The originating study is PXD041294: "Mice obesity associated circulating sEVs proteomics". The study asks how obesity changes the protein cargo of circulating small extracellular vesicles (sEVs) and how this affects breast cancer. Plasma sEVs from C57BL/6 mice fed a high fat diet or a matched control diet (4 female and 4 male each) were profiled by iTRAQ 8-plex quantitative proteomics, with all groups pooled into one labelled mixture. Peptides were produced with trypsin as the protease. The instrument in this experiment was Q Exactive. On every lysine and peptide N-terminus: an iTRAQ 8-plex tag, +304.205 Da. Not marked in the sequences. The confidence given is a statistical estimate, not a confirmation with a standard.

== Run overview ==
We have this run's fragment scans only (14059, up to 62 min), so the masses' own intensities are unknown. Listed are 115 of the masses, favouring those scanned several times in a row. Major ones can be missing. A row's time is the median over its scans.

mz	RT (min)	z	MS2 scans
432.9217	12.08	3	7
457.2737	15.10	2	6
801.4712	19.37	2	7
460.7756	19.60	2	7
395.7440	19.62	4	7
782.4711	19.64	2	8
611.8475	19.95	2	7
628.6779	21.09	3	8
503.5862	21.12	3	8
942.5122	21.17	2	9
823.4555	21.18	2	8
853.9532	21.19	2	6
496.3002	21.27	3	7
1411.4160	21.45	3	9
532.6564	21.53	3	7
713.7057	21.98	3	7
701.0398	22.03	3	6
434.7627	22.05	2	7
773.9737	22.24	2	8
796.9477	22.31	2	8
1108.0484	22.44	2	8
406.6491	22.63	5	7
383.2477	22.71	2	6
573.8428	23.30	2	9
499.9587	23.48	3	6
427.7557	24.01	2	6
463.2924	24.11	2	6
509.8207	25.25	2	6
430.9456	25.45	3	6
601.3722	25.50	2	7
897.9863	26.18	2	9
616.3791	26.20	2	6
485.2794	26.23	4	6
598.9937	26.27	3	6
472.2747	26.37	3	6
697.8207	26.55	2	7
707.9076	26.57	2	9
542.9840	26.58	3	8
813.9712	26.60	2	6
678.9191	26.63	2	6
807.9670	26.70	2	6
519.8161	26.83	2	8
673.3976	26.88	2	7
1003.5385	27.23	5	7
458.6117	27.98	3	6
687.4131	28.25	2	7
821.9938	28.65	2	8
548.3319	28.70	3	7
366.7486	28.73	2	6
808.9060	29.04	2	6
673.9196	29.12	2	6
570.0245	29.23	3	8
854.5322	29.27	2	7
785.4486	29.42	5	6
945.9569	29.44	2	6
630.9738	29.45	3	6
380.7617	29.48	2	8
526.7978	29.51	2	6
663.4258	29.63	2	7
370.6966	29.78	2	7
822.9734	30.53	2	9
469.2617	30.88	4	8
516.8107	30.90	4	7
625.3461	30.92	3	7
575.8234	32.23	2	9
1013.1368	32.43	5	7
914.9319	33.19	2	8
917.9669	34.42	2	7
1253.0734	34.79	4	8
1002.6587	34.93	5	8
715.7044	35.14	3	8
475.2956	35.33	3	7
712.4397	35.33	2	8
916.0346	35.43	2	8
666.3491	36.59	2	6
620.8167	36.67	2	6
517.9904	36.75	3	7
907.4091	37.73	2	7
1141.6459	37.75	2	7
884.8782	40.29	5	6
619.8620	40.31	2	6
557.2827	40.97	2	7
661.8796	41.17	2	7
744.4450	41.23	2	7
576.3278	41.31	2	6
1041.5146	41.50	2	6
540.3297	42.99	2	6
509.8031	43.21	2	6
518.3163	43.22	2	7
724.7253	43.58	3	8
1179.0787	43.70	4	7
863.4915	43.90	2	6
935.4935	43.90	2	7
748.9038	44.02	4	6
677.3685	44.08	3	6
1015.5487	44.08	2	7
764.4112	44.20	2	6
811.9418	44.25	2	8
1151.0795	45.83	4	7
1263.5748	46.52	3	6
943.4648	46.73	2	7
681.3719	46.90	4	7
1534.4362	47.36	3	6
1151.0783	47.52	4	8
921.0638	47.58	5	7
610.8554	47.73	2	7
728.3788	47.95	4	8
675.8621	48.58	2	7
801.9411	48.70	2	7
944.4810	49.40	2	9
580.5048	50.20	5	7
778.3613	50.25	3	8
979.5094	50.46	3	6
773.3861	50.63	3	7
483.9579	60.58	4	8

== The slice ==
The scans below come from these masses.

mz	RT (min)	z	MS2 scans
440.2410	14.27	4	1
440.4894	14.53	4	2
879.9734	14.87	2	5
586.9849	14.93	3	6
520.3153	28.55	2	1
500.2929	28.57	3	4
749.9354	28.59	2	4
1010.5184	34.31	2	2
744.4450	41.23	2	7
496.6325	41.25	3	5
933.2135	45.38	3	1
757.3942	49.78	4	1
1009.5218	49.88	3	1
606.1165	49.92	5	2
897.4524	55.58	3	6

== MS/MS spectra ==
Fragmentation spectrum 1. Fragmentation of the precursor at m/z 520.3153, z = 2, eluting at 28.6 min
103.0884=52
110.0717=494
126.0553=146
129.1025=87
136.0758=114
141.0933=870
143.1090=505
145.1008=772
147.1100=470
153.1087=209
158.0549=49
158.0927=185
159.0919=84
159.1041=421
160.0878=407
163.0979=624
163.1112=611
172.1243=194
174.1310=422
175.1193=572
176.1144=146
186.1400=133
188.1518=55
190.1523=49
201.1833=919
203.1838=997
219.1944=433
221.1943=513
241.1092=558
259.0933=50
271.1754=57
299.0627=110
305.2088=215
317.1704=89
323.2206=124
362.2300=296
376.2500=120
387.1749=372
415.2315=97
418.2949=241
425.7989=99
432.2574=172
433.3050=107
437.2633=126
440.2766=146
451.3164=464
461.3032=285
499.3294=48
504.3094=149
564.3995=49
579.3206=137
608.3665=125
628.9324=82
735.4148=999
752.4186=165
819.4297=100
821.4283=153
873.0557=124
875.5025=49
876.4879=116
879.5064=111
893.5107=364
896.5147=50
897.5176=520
Proposed peptides:
1) GVFSGLR, 90%
What each peak is:
- 158.09: y_1-NH3
- 175.12: y_1
- 271.18: y_2-NH3
- 305.21: intact tag
- 362.23: b_1
- 415.23: y_4-NH3
- 432.26: y_4
- 433.31: a_2
- 461.30: b_2
- 579.32: y_5
- 608.37: b_3
- 752.42: b_5

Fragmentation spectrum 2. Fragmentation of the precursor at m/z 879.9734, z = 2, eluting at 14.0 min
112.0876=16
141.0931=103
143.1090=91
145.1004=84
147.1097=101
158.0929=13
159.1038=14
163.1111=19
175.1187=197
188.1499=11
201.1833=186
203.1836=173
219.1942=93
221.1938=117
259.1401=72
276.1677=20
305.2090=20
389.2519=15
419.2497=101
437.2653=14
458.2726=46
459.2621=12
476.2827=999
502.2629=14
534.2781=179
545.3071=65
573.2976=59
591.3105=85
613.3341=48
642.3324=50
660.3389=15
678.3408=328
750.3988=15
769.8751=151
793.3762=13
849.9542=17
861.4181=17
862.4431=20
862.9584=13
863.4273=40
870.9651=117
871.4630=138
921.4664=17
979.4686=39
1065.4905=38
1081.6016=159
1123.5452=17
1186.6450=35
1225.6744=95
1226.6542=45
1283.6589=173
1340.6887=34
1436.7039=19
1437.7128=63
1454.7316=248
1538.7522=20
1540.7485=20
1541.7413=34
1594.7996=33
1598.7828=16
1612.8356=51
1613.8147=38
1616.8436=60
Proposed peptides:
1) NN(deam)KDSN(deam)SLTR, 99%
What each peak is:
- 112.09: imm(R-NH3)
- 158.09: y_1-NH3
- 175.12: y_1
- 259.14: y_2-NH3
- 276.17: y_2
- 389.25: y_3
- 419.25: b_1
- 458.27: y_4-H2O
- 459.26: y_4-NH3
- 476.28: y_4
- 534.28: b_2
- 573.30: y_5-H2O
- 591.31: y_5
- 613.33: y_8++
- 642.33: b_6++
- 660.34: y_6-H2O
- 678.34: y_6
- 793.38: y_7
- 870.97: p-H2O++
- 871.46: p-NH3++
- 1081.60: b_4
- 1225.67: y_8
- 1283.66: b_6
- 1340.69: y_9

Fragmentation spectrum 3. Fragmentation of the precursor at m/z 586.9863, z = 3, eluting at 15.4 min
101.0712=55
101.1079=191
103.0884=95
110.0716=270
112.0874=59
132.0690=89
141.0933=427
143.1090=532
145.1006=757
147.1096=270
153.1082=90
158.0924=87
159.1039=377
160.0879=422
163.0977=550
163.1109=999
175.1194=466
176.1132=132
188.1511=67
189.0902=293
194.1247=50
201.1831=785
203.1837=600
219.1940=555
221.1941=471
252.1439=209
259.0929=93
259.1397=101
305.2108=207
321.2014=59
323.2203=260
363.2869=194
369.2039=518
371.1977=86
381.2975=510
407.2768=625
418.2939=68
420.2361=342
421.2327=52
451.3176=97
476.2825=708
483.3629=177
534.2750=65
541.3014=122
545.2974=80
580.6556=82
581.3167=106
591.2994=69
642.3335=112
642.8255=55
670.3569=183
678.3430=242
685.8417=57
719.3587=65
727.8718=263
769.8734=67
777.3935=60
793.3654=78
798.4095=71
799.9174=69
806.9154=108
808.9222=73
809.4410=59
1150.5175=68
Same neutral mass as scan 2, in a different charge state. A modification may sit on another residue here, which would move the fragments between the two sites. Shared peaks include scan 2's b_2, b_6++, y_1, y_4, y_5, y_6 and y_7.
Proposed peptides:
1) N(deam)NKDSN(deam)SLTR, 99%
What each peak is:
- 112.09: imm(R-NH3)
- 158.09: y_1-NH3
- 175.12: y_1
- 259.14: y_2-NH3
- 305.21: intact tag
- 420.24: b_1
- 476.28: y_4
- 534.28: b_2
- 541.30: b_4++
- 581.32: p-NH3+++
- 591.30: y_5
- 642.33: b_6++
- 670.36: y_9++
- 678.34: y_6
- 685.84: b_7++
- 793.37: y_7

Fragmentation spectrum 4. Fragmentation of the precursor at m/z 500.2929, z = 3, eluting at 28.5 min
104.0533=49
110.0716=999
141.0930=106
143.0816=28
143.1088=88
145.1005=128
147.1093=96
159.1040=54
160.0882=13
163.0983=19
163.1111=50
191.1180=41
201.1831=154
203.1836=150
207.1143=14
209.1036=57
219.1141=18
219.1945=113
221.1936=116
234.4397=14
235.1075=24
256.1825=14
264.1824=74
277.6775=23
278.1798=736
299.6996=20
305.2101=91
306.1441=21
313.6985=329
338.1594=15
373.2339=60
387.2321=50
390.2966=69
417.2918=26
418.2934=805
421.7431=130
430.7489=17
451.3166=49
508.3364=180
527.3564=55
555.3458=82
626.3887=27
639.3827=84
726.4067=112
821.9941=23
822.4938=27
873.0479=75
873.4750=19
Proposed peptides:
1) LHAFSMGK, 99%
What each peak is:
- 104.05: imm(M)
- 110.07: imm(H)
- 209.10: internal HA
- 235.11: internal FS
- 278.18: b_2++
- 305.21: intact tag
- 306.14: internal AFS
- 313.70: b_3++
- 387.23: b_4++
- 390.30: a_1
- 418.29: b_1
- 421.74: b_5-H2O++
- 430.75: b_5++
- 451.32: y_1
- 508.34: y_2
- 527.36: a_2
- 626.39: b_3
- 639.38: y_3
- 726.41: y_4
- 873.48: y_5

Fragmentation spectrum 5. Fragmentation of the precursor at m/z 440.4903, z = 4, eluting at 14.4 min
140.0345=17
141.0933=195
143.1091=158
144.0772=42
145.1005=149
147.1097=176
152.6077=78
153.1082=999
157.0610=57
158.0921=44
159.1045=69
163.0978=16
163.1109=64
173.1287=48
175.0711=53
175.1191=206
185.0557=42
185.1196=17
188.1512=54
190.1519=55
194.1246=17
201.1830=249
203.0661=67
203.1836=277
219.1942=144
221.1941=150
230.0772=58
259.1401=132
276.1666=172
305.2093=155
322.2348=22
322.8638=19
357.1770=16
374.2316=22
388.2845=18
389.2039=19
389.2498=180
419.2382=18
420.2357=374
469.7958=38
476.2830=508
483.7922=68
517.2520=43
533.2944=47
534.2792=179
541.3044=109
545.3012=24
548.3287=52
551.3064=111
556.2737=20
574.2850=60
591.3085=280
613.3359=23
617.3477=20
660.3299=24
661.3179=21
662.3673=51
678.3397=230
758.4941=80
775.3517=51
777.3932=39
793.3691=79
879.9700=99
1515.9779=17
Same neutral mass as scan 2, at another charge and at about the same time. A modification may sit on another residue here, which would move the fragments between the two sites. The peaks in common include that scan's y_1, y_2, y_3, y_4, y_5, y_6, y_7 and y_8++.
Proposed peptides:
1) N(deam)NKDSN(deam)SLTR, 55%
2) NN(deam)KDSN(deam)SLTR, 40%
What each peak is, assuming the first:
- 158.09: y_1-NH3
- 175.07: internal DS-CO
- 175.12: y_1
- 185.06: internal DS-H2O
- 203.07: internal DS
- 259.14: y_2-NH3
- 276.17: y_2
- 305.21: intact tag
- 389.25: y_3
- 420.24: b_1
- 476.28: y_4
- 483.79: b_3++
- 517.25: b_2-NH3
- 534.28: b_2
- 541.30: b_4++
- 574.29: y_5-NH3
- 591.31: y_5
- 613.34: y_8++
- 660.33: y_6-H2O
- 661.32: y_6-NH3
- 678.34: y_6
- 775.35: y_7-H2O
- 793.37: y_7
- 879.97: p++

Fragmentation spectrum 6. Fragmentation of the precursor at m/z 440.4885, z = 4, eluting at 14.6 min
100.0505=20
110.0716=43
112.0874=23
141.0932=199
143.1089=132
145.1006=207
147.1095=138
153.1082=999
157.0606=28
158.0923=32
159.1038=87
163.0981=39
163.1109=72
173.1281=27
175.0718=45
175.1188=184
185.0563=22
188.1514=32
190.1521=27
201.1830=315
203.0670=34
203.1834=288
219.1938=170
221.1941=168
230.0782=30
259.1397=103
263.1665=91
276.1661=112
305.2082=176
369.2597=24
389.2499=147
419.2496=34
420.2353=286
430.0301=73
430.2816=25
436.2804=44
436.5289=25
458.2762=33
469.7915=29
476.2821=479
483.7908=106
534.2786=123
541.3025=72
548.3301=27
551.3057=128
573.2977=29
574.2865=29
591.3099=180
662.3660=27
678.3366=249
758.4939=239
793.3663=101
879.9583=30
The same neutral mass as scan 2, at another charge. Recurring here: scan 2's b_2, y_1, y_2, y_3, y_4, y_5, y_6 and y_7.
Proposed peptides:
1) NN(deam)KDSN(deam)SLTR, 55%
2) N(deam)NKDSN(deam)SLTR, 45%
What each peak is, assuming the first:
- 112.09: imm(R-NH3)
- 158.09: y_1-NH3
- 175.12: y_1
- 259.14: y_2-NH3
- 276.17: y_2
- 389.25: y_3
- 419.25: b_1
- 458.28: y_4-H2O
- 476.28: y_4
- 483.79: b_3++
- 534.28: b_2
- 541.30: b_4++
- 573.30: y_5-H2O
- 574.29: y_5-NH3
- 591.31: y_5
- 678.34: y_6
- 793.37: y_7

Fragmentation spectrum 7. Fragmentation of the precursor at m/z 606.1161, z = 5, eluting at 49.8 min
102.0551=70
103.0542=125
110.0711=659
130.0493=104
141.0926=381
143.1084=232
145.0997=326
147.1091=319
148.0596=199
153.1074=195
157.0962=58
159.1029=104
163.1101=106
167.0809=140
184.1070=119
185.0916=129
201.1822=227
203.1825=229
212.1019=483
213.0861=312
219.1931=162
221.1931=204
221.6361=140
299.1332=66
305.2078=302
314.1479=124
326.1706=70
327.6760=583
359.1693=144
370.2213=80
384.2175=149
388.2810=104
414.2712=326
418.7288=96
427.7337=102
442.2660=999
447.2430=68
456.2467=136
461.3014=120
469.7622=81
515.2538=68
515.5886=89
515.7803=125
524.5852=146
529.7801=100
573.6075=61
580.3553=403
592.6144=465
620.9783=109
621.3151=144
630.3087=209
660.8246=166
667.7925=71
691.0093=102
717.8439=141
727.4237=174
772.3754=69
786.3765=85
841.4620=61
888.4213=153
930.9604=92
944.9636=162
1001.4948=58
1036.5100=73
Proposed peptides:
1) HPDLSGFFDNHFGLISPNFKE, 99%
What each peak is:
- 102.06: imm(E)
- 110.07: imm(H)
- 130.05: y_1-H2O
- 148.06: y_1
- 157.10: internal SP-CO
- 167.08: internal SP-H2O
- 184.11: internal PN-CO
- 185.09: internal SP
- 212.10: internal PN
- 213.09: internal PD
- 221.64: b_1++
- 299.13: internal SPN
- 305.21: intact tag
- 326.17: internal PDL
- 327.68: b_3++
- 359.17: internal PNF
- 384.22: b_4++
- 414.27: a_1
- 418.73: b_5-H2O++
- 427.73: b_5++
- 442.27: b_1
- 447.24: b_6-H2O++
- 456.25: b_6++
- 469.76: y_5++
- 524.59: b_11+++
- 529.78: b_7++
- 573.61: b_12+++
- 580.36: y_2
- 592.61: b_13+++
- 630.31: b_14+++
- 660.82: b_9++
- 717.84: b_10++
- 727.42: y_3
- 786.38: b_11++
- 841.46: y_4
- 888.42: b_13++
- 944.96: b_14++
- 1001.49: b_15++
- 1036.51: b_16-NH3++

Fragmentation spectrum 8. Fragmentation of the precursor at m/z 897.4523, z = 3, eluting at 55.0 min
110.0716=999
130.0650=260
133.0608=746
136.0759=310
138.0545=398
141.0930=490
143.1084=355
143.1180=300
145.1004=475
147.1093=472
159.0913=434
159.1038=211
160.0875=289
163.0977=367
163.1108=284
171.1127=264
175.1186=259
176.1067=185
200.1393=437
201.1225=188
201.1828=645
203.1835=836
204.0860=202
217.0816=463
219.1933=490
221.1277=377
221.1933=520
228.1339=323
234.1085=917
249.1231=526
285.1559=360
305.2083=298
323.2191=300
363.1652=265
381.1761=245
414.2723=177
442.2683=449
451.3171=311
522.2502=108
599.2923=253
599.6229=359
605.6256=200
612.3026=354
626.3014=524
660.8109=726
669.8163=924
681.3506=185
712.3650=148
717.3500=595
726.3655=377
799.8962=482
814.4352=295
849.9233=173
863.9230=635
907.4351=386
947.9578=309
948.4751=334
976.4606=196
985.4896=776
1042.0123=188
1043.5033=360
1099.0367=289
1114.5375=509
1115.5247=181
Proposed peptides: none found

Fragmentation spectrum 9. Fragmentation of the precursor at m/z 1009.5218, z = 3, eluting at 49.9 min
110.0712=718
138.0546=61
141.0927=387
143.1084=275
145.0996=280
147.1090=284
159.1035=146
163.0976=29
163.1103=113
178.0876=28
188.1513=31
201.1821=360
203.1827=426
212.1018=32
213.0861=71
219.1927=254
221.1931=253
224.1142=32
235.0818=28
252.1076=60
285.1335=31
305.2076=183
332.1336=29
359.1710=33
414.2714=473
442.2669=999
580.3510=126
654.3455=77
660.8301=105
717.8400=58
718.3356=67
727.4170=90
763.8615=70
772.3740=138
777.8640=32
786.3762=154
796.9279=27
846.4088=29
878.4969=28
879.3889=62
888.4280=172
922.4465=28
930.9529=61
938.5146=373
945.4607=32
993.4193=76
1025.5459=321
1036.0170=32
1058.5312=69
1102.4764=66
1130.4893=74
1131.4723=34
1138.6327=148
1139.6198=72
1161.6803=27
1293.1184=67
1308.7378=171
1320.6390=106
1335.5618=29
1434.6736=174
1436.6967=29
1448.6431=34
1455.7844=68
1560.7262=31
The same neutral mass as scan 7, in a different charge state and at about the same time. Shared peaks include that scan's b_1, b_9++, b_10++, b_11++, b_13++, y_2 and y_3.
Proposed peptides:
1) HPDLSGFFDNHFGLISPNFKE, 99%
What each peak is:
- 110.07: imm(H)
- 212.10: internal PN
- 213.09: internal PD
- 224.11: internal NH-CO
- 252.11: internal NH
- 285.13: internal HF
- 305.21: intact tag
- 414.27: a_1
- 442.27: b_1
- 580.35: y_2
- 654.35: b_3
- 660.83: b_9++
- 717.84: b_10++
- 718.34: b_10++ isotope
- 727.42: y_3
- 777.86: b_11-NH3++
- 786.38: b_11++
- 796.93: y_11++
- 888.43: b_13++
- 938.51: y_5
- 1025.55: y_6
- 1036.02: b_16-H2O++
- 1058.53: y_15++
- 1138.63: y_7
- 1293.12: y_20++
- 1308.74: y_9
- 1320.64: b_9
- 1434.67: b_10
- 1455.78: y_10

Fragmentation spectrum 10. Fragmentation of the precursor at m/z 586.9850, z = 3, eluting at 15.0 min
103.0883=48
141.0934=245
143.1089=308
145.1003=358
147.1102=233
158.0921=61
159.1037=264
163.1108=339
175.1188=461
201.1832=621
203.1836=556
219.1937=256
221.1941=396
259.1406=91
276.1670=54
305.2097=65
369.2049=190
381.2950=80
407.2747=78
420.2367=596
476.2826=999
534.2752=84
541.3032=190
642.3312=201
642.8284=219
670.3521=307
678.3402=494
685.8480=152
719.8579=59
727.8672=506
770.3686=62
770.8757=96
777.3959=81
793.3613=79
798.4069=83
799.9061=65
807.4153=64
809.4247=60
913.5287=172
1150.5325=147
The same neutral mass as scan 2, in a different charge state. A modification may sit on another residue here, which would move the fragments between the two sites. Recurring here: that scan's b_2, b_6++, y_1, y_2, y_4, y_6 and y_7.
Proposed peptides:
1) N(deam)NKDSN(deam)SLTR, 98%
What each peak is:
- 158.09: y_1-NH3
- 175.12: y_1
- 259.14: y_2-NH3
- 276.17: y_2
- 305.21: intact tag
- 420.24: b_1
- 476.28: y_4
- 534.28: b_2
- 541.30: b_4++
- 642.33: b_6++
- 642.83: b_6++ isotope
- 670.35: y_9++
- 678.34: y_6
- 685.85: b_7++
- 793.36: y_7

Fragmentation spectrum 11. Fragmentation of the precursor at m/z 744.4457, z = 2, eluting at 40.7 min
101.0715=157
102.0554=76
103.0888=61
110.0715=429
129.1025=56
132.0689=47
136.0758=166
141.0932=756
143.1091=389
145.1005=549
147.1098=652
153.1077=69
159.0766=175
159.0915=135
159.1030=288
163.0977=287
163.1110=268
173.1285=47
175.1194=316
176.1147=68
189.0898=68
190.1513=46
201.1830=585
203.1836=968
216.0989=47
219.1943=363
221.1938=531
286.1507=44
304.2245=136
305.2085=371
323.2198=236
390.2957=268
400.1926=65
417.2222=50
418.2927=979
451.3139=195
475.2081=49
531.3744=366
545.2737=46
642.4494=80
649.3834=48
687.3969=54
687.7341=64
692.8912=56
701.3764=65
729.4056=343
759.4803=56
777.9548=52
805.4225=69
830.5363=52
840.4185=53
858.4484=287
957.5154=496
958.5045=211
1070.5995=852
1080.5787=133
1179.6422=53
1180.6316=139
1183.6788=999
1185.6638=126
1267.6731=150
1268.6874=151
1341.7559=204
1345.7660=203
Proposed peptides:
1) IIVEALQNQR, 99%
What each peak is:
- 101.07: imm(Q)
- 102.06: imm(E)
- 175.12: y_1
- 286.15: y_2-NH3
- 390.30: a_1
- 400.19: y_3-NH3
- 417.22: y_3
- 418.29: b_1
- 531.37: b_2
- 545.27: y_4
- 729.41: y_6
- 759.48: b_4
- 830.54: b_5
- 840.42: y_7-H2O
- 858.45: y_7
- 957.52: y_8
- 1070.60: y_9

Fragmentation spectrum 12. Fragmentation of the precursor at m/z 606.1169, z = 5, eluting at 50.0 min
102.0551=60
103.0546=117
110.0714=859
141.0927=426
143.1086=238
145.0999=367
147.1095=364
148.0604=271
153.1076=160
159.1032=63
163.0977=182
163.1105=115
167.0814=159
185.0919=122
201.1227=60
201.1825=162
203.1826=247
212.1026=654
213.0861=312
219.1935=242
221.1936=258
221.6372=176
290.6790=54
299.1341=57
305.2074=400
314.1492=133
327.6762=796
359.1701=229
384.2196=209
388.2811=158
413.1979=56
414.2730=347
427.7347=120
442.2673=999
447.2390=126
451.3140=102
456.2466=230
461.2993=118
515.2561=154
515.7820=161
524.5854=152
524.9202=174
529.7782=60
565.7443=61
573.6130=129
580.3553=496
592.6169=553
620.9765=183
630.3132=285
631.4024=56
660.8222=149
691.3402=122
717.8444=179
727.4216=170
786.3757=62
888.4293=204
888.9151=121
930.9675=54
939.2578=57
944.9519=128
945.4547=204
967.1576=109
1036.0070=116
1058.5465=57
The same precursor as scan 7 and at about the same time. Shared peaks include scan 7's b_12+++, b_13++, b_13+++, b_14++, b_14+++, y_1, y_2 and y_3.
Proposed peptides:
1) HPDLSGFFDNHFGLISPNFKE, 99%
What each peak is:
- 102.06: imm(E)
- 110.07: imm(H)
- 148.06: y_1
- 167.08: internal SP-H2O
- 185.09: internal SP
- 201.12: internal LS
- 212.10: internal PN
- 213.09: internal PD
- 221.64: b_1++
- 290.68: y_2++
- 299.13: internal SPN
- 305.21: intact tag
- 327.68: b_3++
- 359.17: internal PNF
- 384.22: b_4++
- 413.20: internal PDLS
- 414.27: a_1
- 427.73: b_5++
- 442.27: b_1
- 447.24: b_6-H2O++
- 456.25: b_6++
- 524.59: b_11+++
- 524.92: b_11+++ isotope
- 529.78: b_7++
- 573.61: b_12+++
- 580.36: y_2
- 592.62: b_13+++
- 630.31: b_14+++
- 660.82: b_9++
- 717.84: b_10++
- 727.42: y_3
- 786.38: b_11++
- 888.43: b_13++
- 944.95: b_14++
- 945.45: b_14++ isotope
- 1036.01: b_16-H2O++
- 1058.55: b_7

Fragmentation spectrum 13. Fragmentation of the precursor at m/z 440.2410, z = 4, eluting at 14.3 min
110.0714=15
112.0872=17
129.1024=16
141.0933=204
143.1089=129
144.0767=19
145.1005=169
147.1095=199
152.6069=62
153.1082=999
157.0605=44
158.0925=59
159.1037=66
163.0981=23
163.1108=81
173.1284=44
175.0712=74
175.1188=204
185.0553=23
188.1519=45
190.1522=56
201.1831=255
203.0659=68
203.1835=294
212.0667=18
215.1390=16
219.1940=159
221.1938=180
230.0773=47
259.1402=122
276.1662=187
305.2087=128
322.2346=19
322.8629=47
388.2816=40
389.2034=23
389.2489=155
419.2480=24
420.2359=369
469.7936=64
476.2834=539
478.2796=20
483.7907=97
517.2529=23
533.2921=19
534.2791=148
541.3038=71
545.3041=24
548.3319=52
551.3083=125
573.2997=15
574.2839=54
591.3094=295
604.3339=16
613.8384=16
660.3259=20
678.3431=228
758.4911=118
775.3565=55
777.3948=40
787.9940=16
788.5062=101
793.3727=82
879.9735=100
Relative to scan 2, this peptide measures about 1.00 Da lighter. Recurring here: scan 2's b_1, y_1, y_2, y_3, y_4, y_5, y_6 and y_7. Moved by the same mass: scan 2's b_2 to 533.29.
Proposed peptides:
1) NNKDSN(deam)SLTR, 90%
What each peak is:
- 112.09: imm(R-NH3)
- 158.09: y_1-NH3
- 175.12: y_1
- 259.14: y_2-NH3
- 276.17: y_2
- 389.25: y_3
- 419.25: b_1
- 476.28: y_4
- 533.29: b_2
- 573.30: y_5-H2O
- 574.28: y_5-NH3
- 591.31: y_5
- 604.33: y_8-H2O++
- 660.33: y_6-H2O
- 678.34: y_6
- 775.36: y_7-H2O
- 793.37: y_7

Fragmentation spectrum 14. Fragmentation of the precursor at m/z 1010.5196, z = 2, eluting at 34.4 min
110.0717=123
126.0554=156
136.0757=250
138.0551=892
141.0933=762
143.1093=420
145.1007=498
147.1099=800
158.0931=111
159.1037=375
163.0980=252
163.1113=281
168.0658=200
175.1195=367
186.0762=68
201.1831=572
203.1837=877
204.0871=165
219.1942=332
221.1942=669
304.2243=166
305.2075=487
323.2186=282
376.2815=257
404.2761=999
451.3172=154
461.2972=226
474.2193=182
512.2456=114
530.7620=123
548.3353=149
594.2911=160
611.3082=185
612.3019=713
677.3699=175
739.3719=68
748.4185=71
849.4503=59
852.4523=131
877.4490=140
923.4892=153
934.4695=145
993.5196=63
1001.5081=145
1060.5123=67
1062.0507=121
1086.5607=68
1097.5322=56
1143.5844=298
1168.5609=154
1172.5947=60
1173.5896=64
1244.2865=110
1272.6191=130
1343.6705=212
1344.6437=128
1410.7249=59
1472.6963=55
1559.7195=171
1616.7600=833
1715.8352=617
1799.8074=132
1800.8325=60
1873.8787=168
Proposed peptides:
1) VGSEAEGYALQVSSYR, 99%
What each peak is:
- 136.08: imm(Y)
- 158.09: y_1-NH3
- 175.12: y_1
- 376.28: a_1
- 404.28: b_1
- 461.30: b_2
- 512.25: y_4
- 548.34: b_3
- 594.29: y_5-NH3
- 611.31: y_5
- 677.37: b_4
- 739.37: y_6
- 748.42: b_5
- 852.45: y_7
- 877.45: b_6
- 923.49: y_8
- 934.47: b_7
- 1001.51: p-H2O++
- 1086.56: y_9
- 1097.53: b_8
- 1143.58: y_10
- 1168.56: b_9
- 1272.62: y_11
- 1343.67: y_12
- 1472.70: y_13
- 1559.72: y_14
- 1616.76: y_15

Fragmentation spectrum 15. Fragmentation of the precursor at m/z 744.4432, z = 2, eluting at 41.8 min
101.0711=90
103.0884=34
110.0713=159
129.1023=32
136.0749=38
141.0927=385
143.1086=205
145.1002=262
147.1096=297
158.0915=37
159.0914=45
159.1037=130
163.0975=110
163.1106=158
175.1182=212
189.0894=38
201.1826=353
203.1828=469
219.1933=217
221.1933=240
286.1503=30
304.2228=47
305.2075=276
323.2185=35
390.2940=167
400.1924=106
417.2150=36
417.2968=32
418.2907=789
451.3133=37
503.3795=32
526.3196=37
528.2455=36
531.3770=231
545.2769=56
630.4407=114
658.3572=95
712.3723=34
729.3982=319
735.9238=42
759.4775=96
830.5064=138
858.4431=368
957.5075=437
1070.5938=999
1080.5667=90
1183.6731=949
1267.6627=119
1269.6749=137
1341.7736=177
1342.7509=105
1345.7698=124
The same precursor as scan 11. Recurring here: scan 11's b_4, y_1, y_3, y_4, y_6, y_7, y_8 and y_9.
Proposed peptides:
1) IIVEALQNQR, 99%
What each peak is:
- 101.07: imm(Q)
- 158.09: y_1-NH3
- 175.12: y_1
- 286.15: y_2-NH3
- 390.29: a_1
- 400.19: y_3-NH3
- 417.22: y_3
- 418.29: b_1
- 503.38: a_2
- 528.25: y_4-NH3
- 531.38: b_2
- 545.28: y_4
- 630.44: b_3
- 658.36: y_5
- 712.37: y_6-NH3
- 729.40: y_6
- 735.92: p-NH3++
- 759.48: b_4
- 858.44: y_7
- 957.51: y_8
- 1070.59: y_9

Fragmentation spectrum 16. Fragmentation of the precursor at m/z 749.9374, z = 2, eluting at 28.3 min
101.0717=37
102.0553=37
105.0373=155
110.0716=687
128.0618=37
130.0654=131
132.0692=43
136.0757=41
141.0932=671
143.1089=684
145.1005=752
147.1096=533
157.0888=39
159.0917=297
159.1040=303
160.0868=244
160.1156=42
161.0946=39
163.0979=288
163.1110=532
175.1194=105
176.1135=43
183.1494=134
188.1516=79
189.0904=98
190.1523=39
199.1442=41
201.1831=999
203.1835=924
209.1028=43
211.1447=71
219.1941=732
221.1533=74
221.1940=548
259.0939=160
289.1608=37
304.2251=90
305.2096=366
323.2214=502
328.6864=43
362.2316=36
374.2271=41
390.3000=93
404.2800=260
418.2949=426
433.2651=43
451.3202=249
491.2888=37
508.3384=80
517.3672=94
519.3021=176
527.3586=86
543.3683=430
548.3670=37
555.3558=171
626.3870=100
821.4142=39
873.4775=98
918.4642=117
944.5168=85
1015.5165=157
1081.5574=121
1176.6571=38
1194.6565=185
The same neutral mass as scan 4, in a different charge state and at about the same time. The peaks in common include that scan's b_1, b_3, y_1, y_2 and y_5.
Proposed peptides:
1) LHAFSMGK, 98%
What each peak is:
- 110.07: imm(H)
- 305.21: intact tag
- 390.30: a_1
- 418.29: b_1
- 451.32: y_1
- 508.34: y_2
- 527.36: a_2
- 555.36: b_2
- 626.39: b_3
- 873.48: y_5
- 944.52: y_6
- 1081.56: y_7

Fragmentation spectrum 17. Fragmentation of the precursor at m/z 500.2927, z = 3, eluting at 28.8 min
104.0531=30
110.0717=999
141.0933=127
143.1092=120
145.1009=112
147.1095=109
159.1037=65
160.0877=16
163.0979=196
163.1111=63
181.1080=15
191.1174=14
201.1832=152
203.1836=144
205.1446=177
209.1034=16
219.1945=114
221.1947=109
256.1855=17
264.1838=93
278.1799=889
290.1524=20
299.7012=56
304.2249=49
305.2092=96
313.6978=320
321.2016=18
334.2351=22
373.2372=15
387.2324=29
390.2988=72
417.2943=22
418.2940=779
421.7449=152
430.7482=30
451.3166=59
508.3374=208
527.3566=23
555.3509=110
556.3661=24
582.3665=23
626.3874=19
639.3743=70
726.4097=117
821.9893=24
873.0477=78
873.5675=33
Same precursor as scan 4 and at about the same time. Shared peaks include scan 4's b_3, b_3++, b_4++, b_5++, y_1, y_2, y_3 and y_4.
Proposed peptides:
1) LHAFSMGK, 99%
What each peak is:
- 104.05: imm(M)
- 110.07: imm(H)
- 181.11: internal HA-CO
- 209.10: internal HA
- 278.18: b_2++
- 305.21: intact tag
- 313.70: b_3++
- 387.23: b_4++
- 390.30: a_1
- 418.29: b_1
- 421.74: b_5-H2O++
- 430.75: b_5++
- 451.32: y_1
- 508.34: y_2
- 527.36: a_2
- 555.35: b_2
- 626.39: b_3
- 639.37: y_3
- 726.41: y_4

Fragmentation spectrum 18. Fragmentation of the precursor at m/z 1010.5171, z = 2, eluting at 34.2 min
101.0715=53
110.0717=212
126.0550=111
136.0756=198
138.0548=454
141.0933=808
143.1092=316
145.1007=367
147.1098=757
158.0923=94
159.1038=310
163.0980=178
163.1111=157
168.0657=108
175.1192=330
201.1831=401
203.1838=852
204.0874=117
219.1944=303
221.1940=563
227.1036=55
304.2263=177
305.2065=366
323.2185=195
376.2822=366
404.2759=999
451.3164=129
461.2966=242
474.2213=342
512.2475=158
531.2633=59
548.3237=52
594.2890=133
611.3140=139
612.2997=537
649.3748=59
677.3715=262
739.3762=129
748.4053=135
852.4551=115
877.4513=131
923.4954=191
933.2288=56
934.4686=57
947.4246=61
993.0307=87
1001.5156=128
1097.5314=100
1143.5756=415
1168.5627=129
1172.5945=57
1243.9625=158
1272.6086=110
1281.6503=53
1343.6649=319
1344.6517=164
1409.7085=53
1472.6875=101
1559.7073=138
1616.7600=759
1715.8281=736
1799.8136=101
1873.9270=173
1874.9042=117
Same precursor as scan 14 and at about the same time. Shared peaks include scan 14's y_7, y_8, y_10, y_11, y_12, y_13, y_14 and y_15.
Proposed peptides:
1) VGSEAEGYALQVSSYR, 99%
What each peak is:
- 101.07: imm(Q)
- 136.08: imm(Y)
- 158.09: y_1-NH3
- 175.12: y_1
- 376.28: a_1
- 404.28: b_1
- 461.30: b_2
- 512.25: y_4
- 548.32: b_3
- 594.29: y_5-NH3
- 611.31: y_5
- 649.37: a_4
- 677.37: b_4
- 739.38: y_6
- 748.41: b_5
- 852.46: y_7
- 877.45: b_6
- 923.50: y_8
- 934.47: b_7
- 1001.52: p-H2O++
- 1097.53: b_8
- 1143.58: y_10
- 1168.56: b_9
- 1272.61: y_11
- 1281.65: b_10
- 1343.66: y_12
- 1409.71: b_11
- 1472.69: y_13
- 1559.71: y_14
- 1616.76: y_15

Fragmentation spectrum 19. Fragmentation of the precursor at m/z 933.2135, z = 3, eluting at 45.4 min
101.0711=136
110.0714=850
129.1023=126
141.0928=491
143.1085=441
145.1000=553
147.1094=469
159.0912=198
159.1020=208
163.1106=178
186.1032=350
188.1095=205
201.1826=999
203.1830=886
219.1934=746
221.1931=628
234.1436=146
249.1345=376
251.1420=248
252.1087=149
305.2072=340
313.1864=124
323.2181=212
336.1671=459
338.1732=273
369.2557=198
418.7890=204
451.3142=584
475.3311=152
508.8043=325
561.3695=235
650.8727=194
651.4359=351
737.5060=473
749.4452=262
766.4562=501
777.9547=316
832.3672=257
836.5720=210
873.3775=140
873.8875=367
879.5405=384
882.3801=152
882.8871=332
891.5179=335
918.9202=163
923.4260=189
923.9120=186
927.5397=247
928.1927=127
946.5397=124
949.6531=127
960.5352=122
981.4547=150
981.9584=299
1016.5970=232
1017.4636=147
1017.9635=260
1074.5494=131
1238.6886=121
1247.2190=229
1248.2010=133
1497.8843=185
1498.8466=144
Proposed peptides:
1) KVITAFNDGLNHLDSLK, 99%
What each peak is:
- 110.07: imm(H)
- 369.26: b_1++
- 418.79: b_2++
- 451.31: y_1
- 475.33: b_3++
- 508.80: y_6++
- 561.37: b_5++
- 650.87: y_9++
- 651.44: y_3
- 737.51: b_1
- 749.45: b_8++
- 766.46: y_4
- 777.95: b_9++
- 836.57: b_2
- 879.54: y_5
- 891.52: b_11++
- 927.54: p-NH3+++
- 949.65: b_3
- 1016.60: y_6
- 1497.88: b_8

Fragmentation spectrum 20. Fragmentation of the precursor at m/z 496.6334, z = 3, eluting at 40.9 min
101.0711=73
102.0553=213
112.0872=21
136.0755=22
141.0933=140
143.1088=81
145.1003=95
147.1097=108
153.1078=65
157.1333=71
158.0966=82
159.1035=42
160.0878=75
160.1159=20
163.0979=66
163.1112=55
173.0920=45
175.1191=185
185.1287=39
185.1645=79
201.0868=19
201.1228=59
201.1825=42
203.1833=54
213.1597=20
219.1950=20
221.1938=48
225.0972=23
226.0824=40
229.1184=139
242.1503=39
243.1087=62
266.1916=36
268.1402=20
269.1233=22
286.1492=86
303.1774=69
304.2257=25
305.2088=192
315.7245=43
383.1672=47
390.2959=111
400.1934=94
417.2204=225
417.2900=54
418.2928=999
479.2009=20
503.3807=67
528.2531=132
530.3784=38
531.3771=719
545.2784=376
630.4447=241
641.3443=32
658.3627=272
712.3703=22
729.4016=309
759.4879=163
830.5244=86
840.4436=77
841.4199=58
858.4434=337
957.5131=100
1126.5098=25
Same neutral mass as scan 11, at another charge and at about the same time. The peaks in common include that scan's b_4, b_5, y_1, y_3, y_4, y_6, y_7 and y_8.
Proposed peptides:
1) IIVEALQNQR, 99%
What each peak is:
- 101.07: imm(Q)
- 102.06: imm(E)
- 112.09: imm(R-NH3)
- 157.13: internal AL-CO
- 173.09: internal EA-CO
- 175.12: y_1
- 185.13: internal AL
- 185.16: internal IV-CO
- 201.09: internal EA
- 201.12: internal VE-CO
- 213.16: internal IV
- 229.12: internal VE
- 242.15: internal LQ
- 243.11: internal QN
- 286.15: y_2-NH3
- 303.18: y_2
- 390.30: a_1
- 400.19: y_3-NH3
- 417.22: y_3
- 418.29: b_1
- 503.38: a_2
- 528.25: y_4-NH3
- 531.38: b_2
- 545.28: y_4
- 630.44: b_3
- 641.34: y_5-NH3
- 658.36: y_5
- 712.37: y_6-NH3
- 729.40: y_6
- 759.49: b_4
- 830.52: b_5
- 840.44: y_7-H2O
- 841.42: y_7-NH3
- 858.44: y_7
- 957.51: y_8

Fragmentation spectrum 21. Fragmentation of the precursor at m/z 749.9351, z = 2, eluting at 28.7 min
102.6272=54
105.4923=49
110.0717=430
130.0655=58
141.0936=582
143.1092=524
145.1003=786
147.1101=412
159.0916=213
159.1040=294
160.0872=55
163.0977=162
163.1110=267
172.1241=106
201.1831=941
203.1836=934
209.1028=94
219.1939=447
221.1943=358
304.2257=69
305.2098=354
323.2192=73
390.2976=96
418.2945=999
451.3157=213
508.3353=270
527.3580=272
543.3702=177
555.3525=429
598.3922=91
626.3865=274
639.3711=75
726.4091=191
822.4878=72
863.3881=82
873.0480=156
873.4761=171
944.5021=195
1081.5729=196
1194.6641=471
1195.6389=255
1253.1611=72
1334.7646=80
The same neutral mass as scan 17, at another charge and at about the same time. Recurring here: scan 17's b_1, b_2, b_3, y_1, y_2, y_3 and y_4.
Proposed peptides:
1) LHAFSMGK, 99%
What each peak is:
- 110.07: imm(H)
- 305.21: intact tag
- 390.30: a_1
- 418.29: b_1
- 451.32: y_1
- 508.34: y_2
- 527.36: a_2
- 555.35: b_2
- 598.39: a_3
- 626.39: b_3
- 639.37: y_3
- 726.41: y_4
- 873.48: y_5
- 944.50: y_6
- 1081.57: y_7

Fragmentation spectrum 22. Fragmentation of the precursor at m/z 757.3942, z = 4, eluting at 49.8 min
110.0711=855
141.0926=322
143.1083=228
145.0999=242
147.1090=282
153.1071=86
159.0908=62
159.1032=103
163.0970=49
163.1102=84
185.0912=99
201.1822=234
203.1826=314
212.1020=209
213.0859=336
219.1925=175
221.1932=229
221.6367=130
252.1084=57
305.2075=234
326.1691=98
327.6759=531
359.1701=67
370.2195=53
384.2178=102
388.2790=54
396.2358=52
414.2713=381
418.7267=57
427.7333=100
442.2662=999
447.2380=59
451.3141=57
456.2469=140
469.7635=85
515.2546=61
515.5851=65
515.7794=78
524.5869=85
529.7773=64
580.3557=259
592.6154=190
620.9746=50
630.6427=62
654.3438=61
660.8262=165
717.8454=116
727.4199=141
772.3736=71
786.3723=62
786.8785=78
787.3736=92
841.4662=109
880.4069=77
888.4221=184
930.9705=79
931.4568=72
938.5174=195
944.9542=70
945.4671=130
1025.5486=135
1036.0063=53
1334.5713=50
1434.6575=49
The same neutral mass as scan 12, at another charge and at about the same time. Shared peaks include scan 12's b_10++, b_11++, b_11+++, b_13++, b_13+++, b_14++, y_2 and y_3.
Proposed peptides:
1) HPDLSGFFDNHFGLISPNFKE, 99%
What each peak is:
- 110.07: imm(H)
- 185.09: internal SP
- 212.10: internal PN
- 213.09: internal PD
- 221.64: b_1++
- 252.11: internal NH
- 305.21: intact tag
- 326.17: internal PDL
- 327.68: b_3++
- 359.17: internal PNF
- 384.22: b_4++
- 414.27: a_1
- 418.73: b_5-H2O++
- 427.73: b_5++
- 442.27: b_1
- 447.24: b_6-H2O++
- 456.25: b_6++
- 469.76: y_5++
- 524.59: b_11+++
- 529.78: b_7++
- 580.36: y_2
- 592.62: b_13+++
- 654.34: b_3
- 660.83: b_9++
- 717.85: b_10++
- 727.42: y_3
- 786.37: b_11++
- 786.88: b_11++ isotope
- 787.37: b_11++ 2nd isotope
- 841.47: y_4
- 888.42: b_13++
- 938.52: y_5
- 944.95: b_14++
- 1025.55: y_6
- 1036.01: b_16-H2O++

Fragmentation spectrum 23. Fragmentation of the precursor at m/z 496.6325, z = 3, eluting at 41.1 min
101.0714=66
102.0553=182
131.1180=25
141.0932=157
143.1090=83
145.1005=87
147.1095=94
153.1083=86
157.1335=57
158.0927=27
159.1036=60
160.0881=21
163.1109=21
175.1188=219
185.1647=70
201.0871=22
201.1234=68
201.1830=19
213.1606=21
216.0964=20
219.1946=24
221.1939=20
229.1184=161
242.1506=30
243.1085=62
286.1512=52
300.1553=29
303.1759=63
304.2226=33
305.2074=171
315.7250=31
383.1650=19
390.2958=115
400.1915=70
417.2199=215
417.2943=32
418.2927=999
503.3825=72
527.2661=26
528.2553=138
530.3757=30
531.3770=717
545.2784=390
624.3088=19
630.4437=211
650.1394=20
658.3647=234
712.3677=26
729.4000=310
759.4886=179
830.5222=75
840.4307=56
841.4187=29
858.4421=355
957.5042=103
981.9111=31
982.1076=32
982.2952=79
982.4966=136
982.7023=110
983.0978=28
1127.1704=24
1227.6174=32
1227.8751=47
Same neutral mass as scan 11, in a different charge state and at about the same time. The peaks in common include that scan's b_4, b_5, y_1, y_3, y_4, y_6, y_7 and y_8.
Proposed peptides:
1) IIVEALQNQR, 99%
What each peak is:
- 101.07: imm(Q)
- 102.06: imm(E)
- 158.09: y_1-NH3
- 175.12: y_1
- 185.16: internal IV-CO
- 201.09: internal EA
- 201.12: internal VE-CO
- 213.16: internal IV
- 229.12: internal VE
- 242.15: internal LQ
- 243.11: internal QN
- 286.15: y_2-NH3
- 300.16: internal VEA
- 303.18: y_2
- 390.30: a_1
- 400.19: y_3-NH3
- 417.22: y_3
- 418.29: b_1
- 503.38: a_2
- 527.27: y_4-H2O
- 528.26: y_4-NH3
- 531.38: b_2
- 545.28: y_4
- 630.44: b_3
- 658.36: y_5
- 712.37: y_6-NH3
- 729.40: y_6
- 759.49: b_4
- 830.52: b_5
- 840.43: y_7-H2O
- 841.42: y_7-NH3
- 858.44: y_7
- 957.50: y_8

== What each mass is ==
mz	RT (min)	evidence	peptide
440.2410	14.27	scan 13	NNKDSN(deam)SLTR
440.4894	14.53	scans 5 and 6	N(deam)NKDSN(deam)SLTR (site uncertain)
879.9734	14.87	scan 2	NN(deam)KDSN(deam)SLTR
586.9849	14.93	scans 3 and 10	N(deam)NKDSN(deam)SLTR
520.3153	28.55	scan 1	GVFSGLR
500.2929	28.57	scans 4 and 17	LHAFSMGK
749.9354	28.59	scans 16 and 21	LHAFSMGK
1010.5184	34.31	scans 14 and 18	VGSEAEGYALQVSSYR
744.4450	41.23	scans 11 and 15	IIVEALQNQR
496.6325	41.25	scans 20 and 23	IIVEALQNQR
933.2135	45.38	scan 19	KVITAFNDGLNHLDSLK
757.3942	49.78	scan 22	HPDLSGFFDNHFGLISPNFKE
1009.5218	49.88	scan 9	HPDLSGFFDNHFGLISPNFKE
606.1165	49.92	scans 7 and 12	HPDLSGFFDNHFGLISPNFKE
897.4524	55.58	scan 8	no label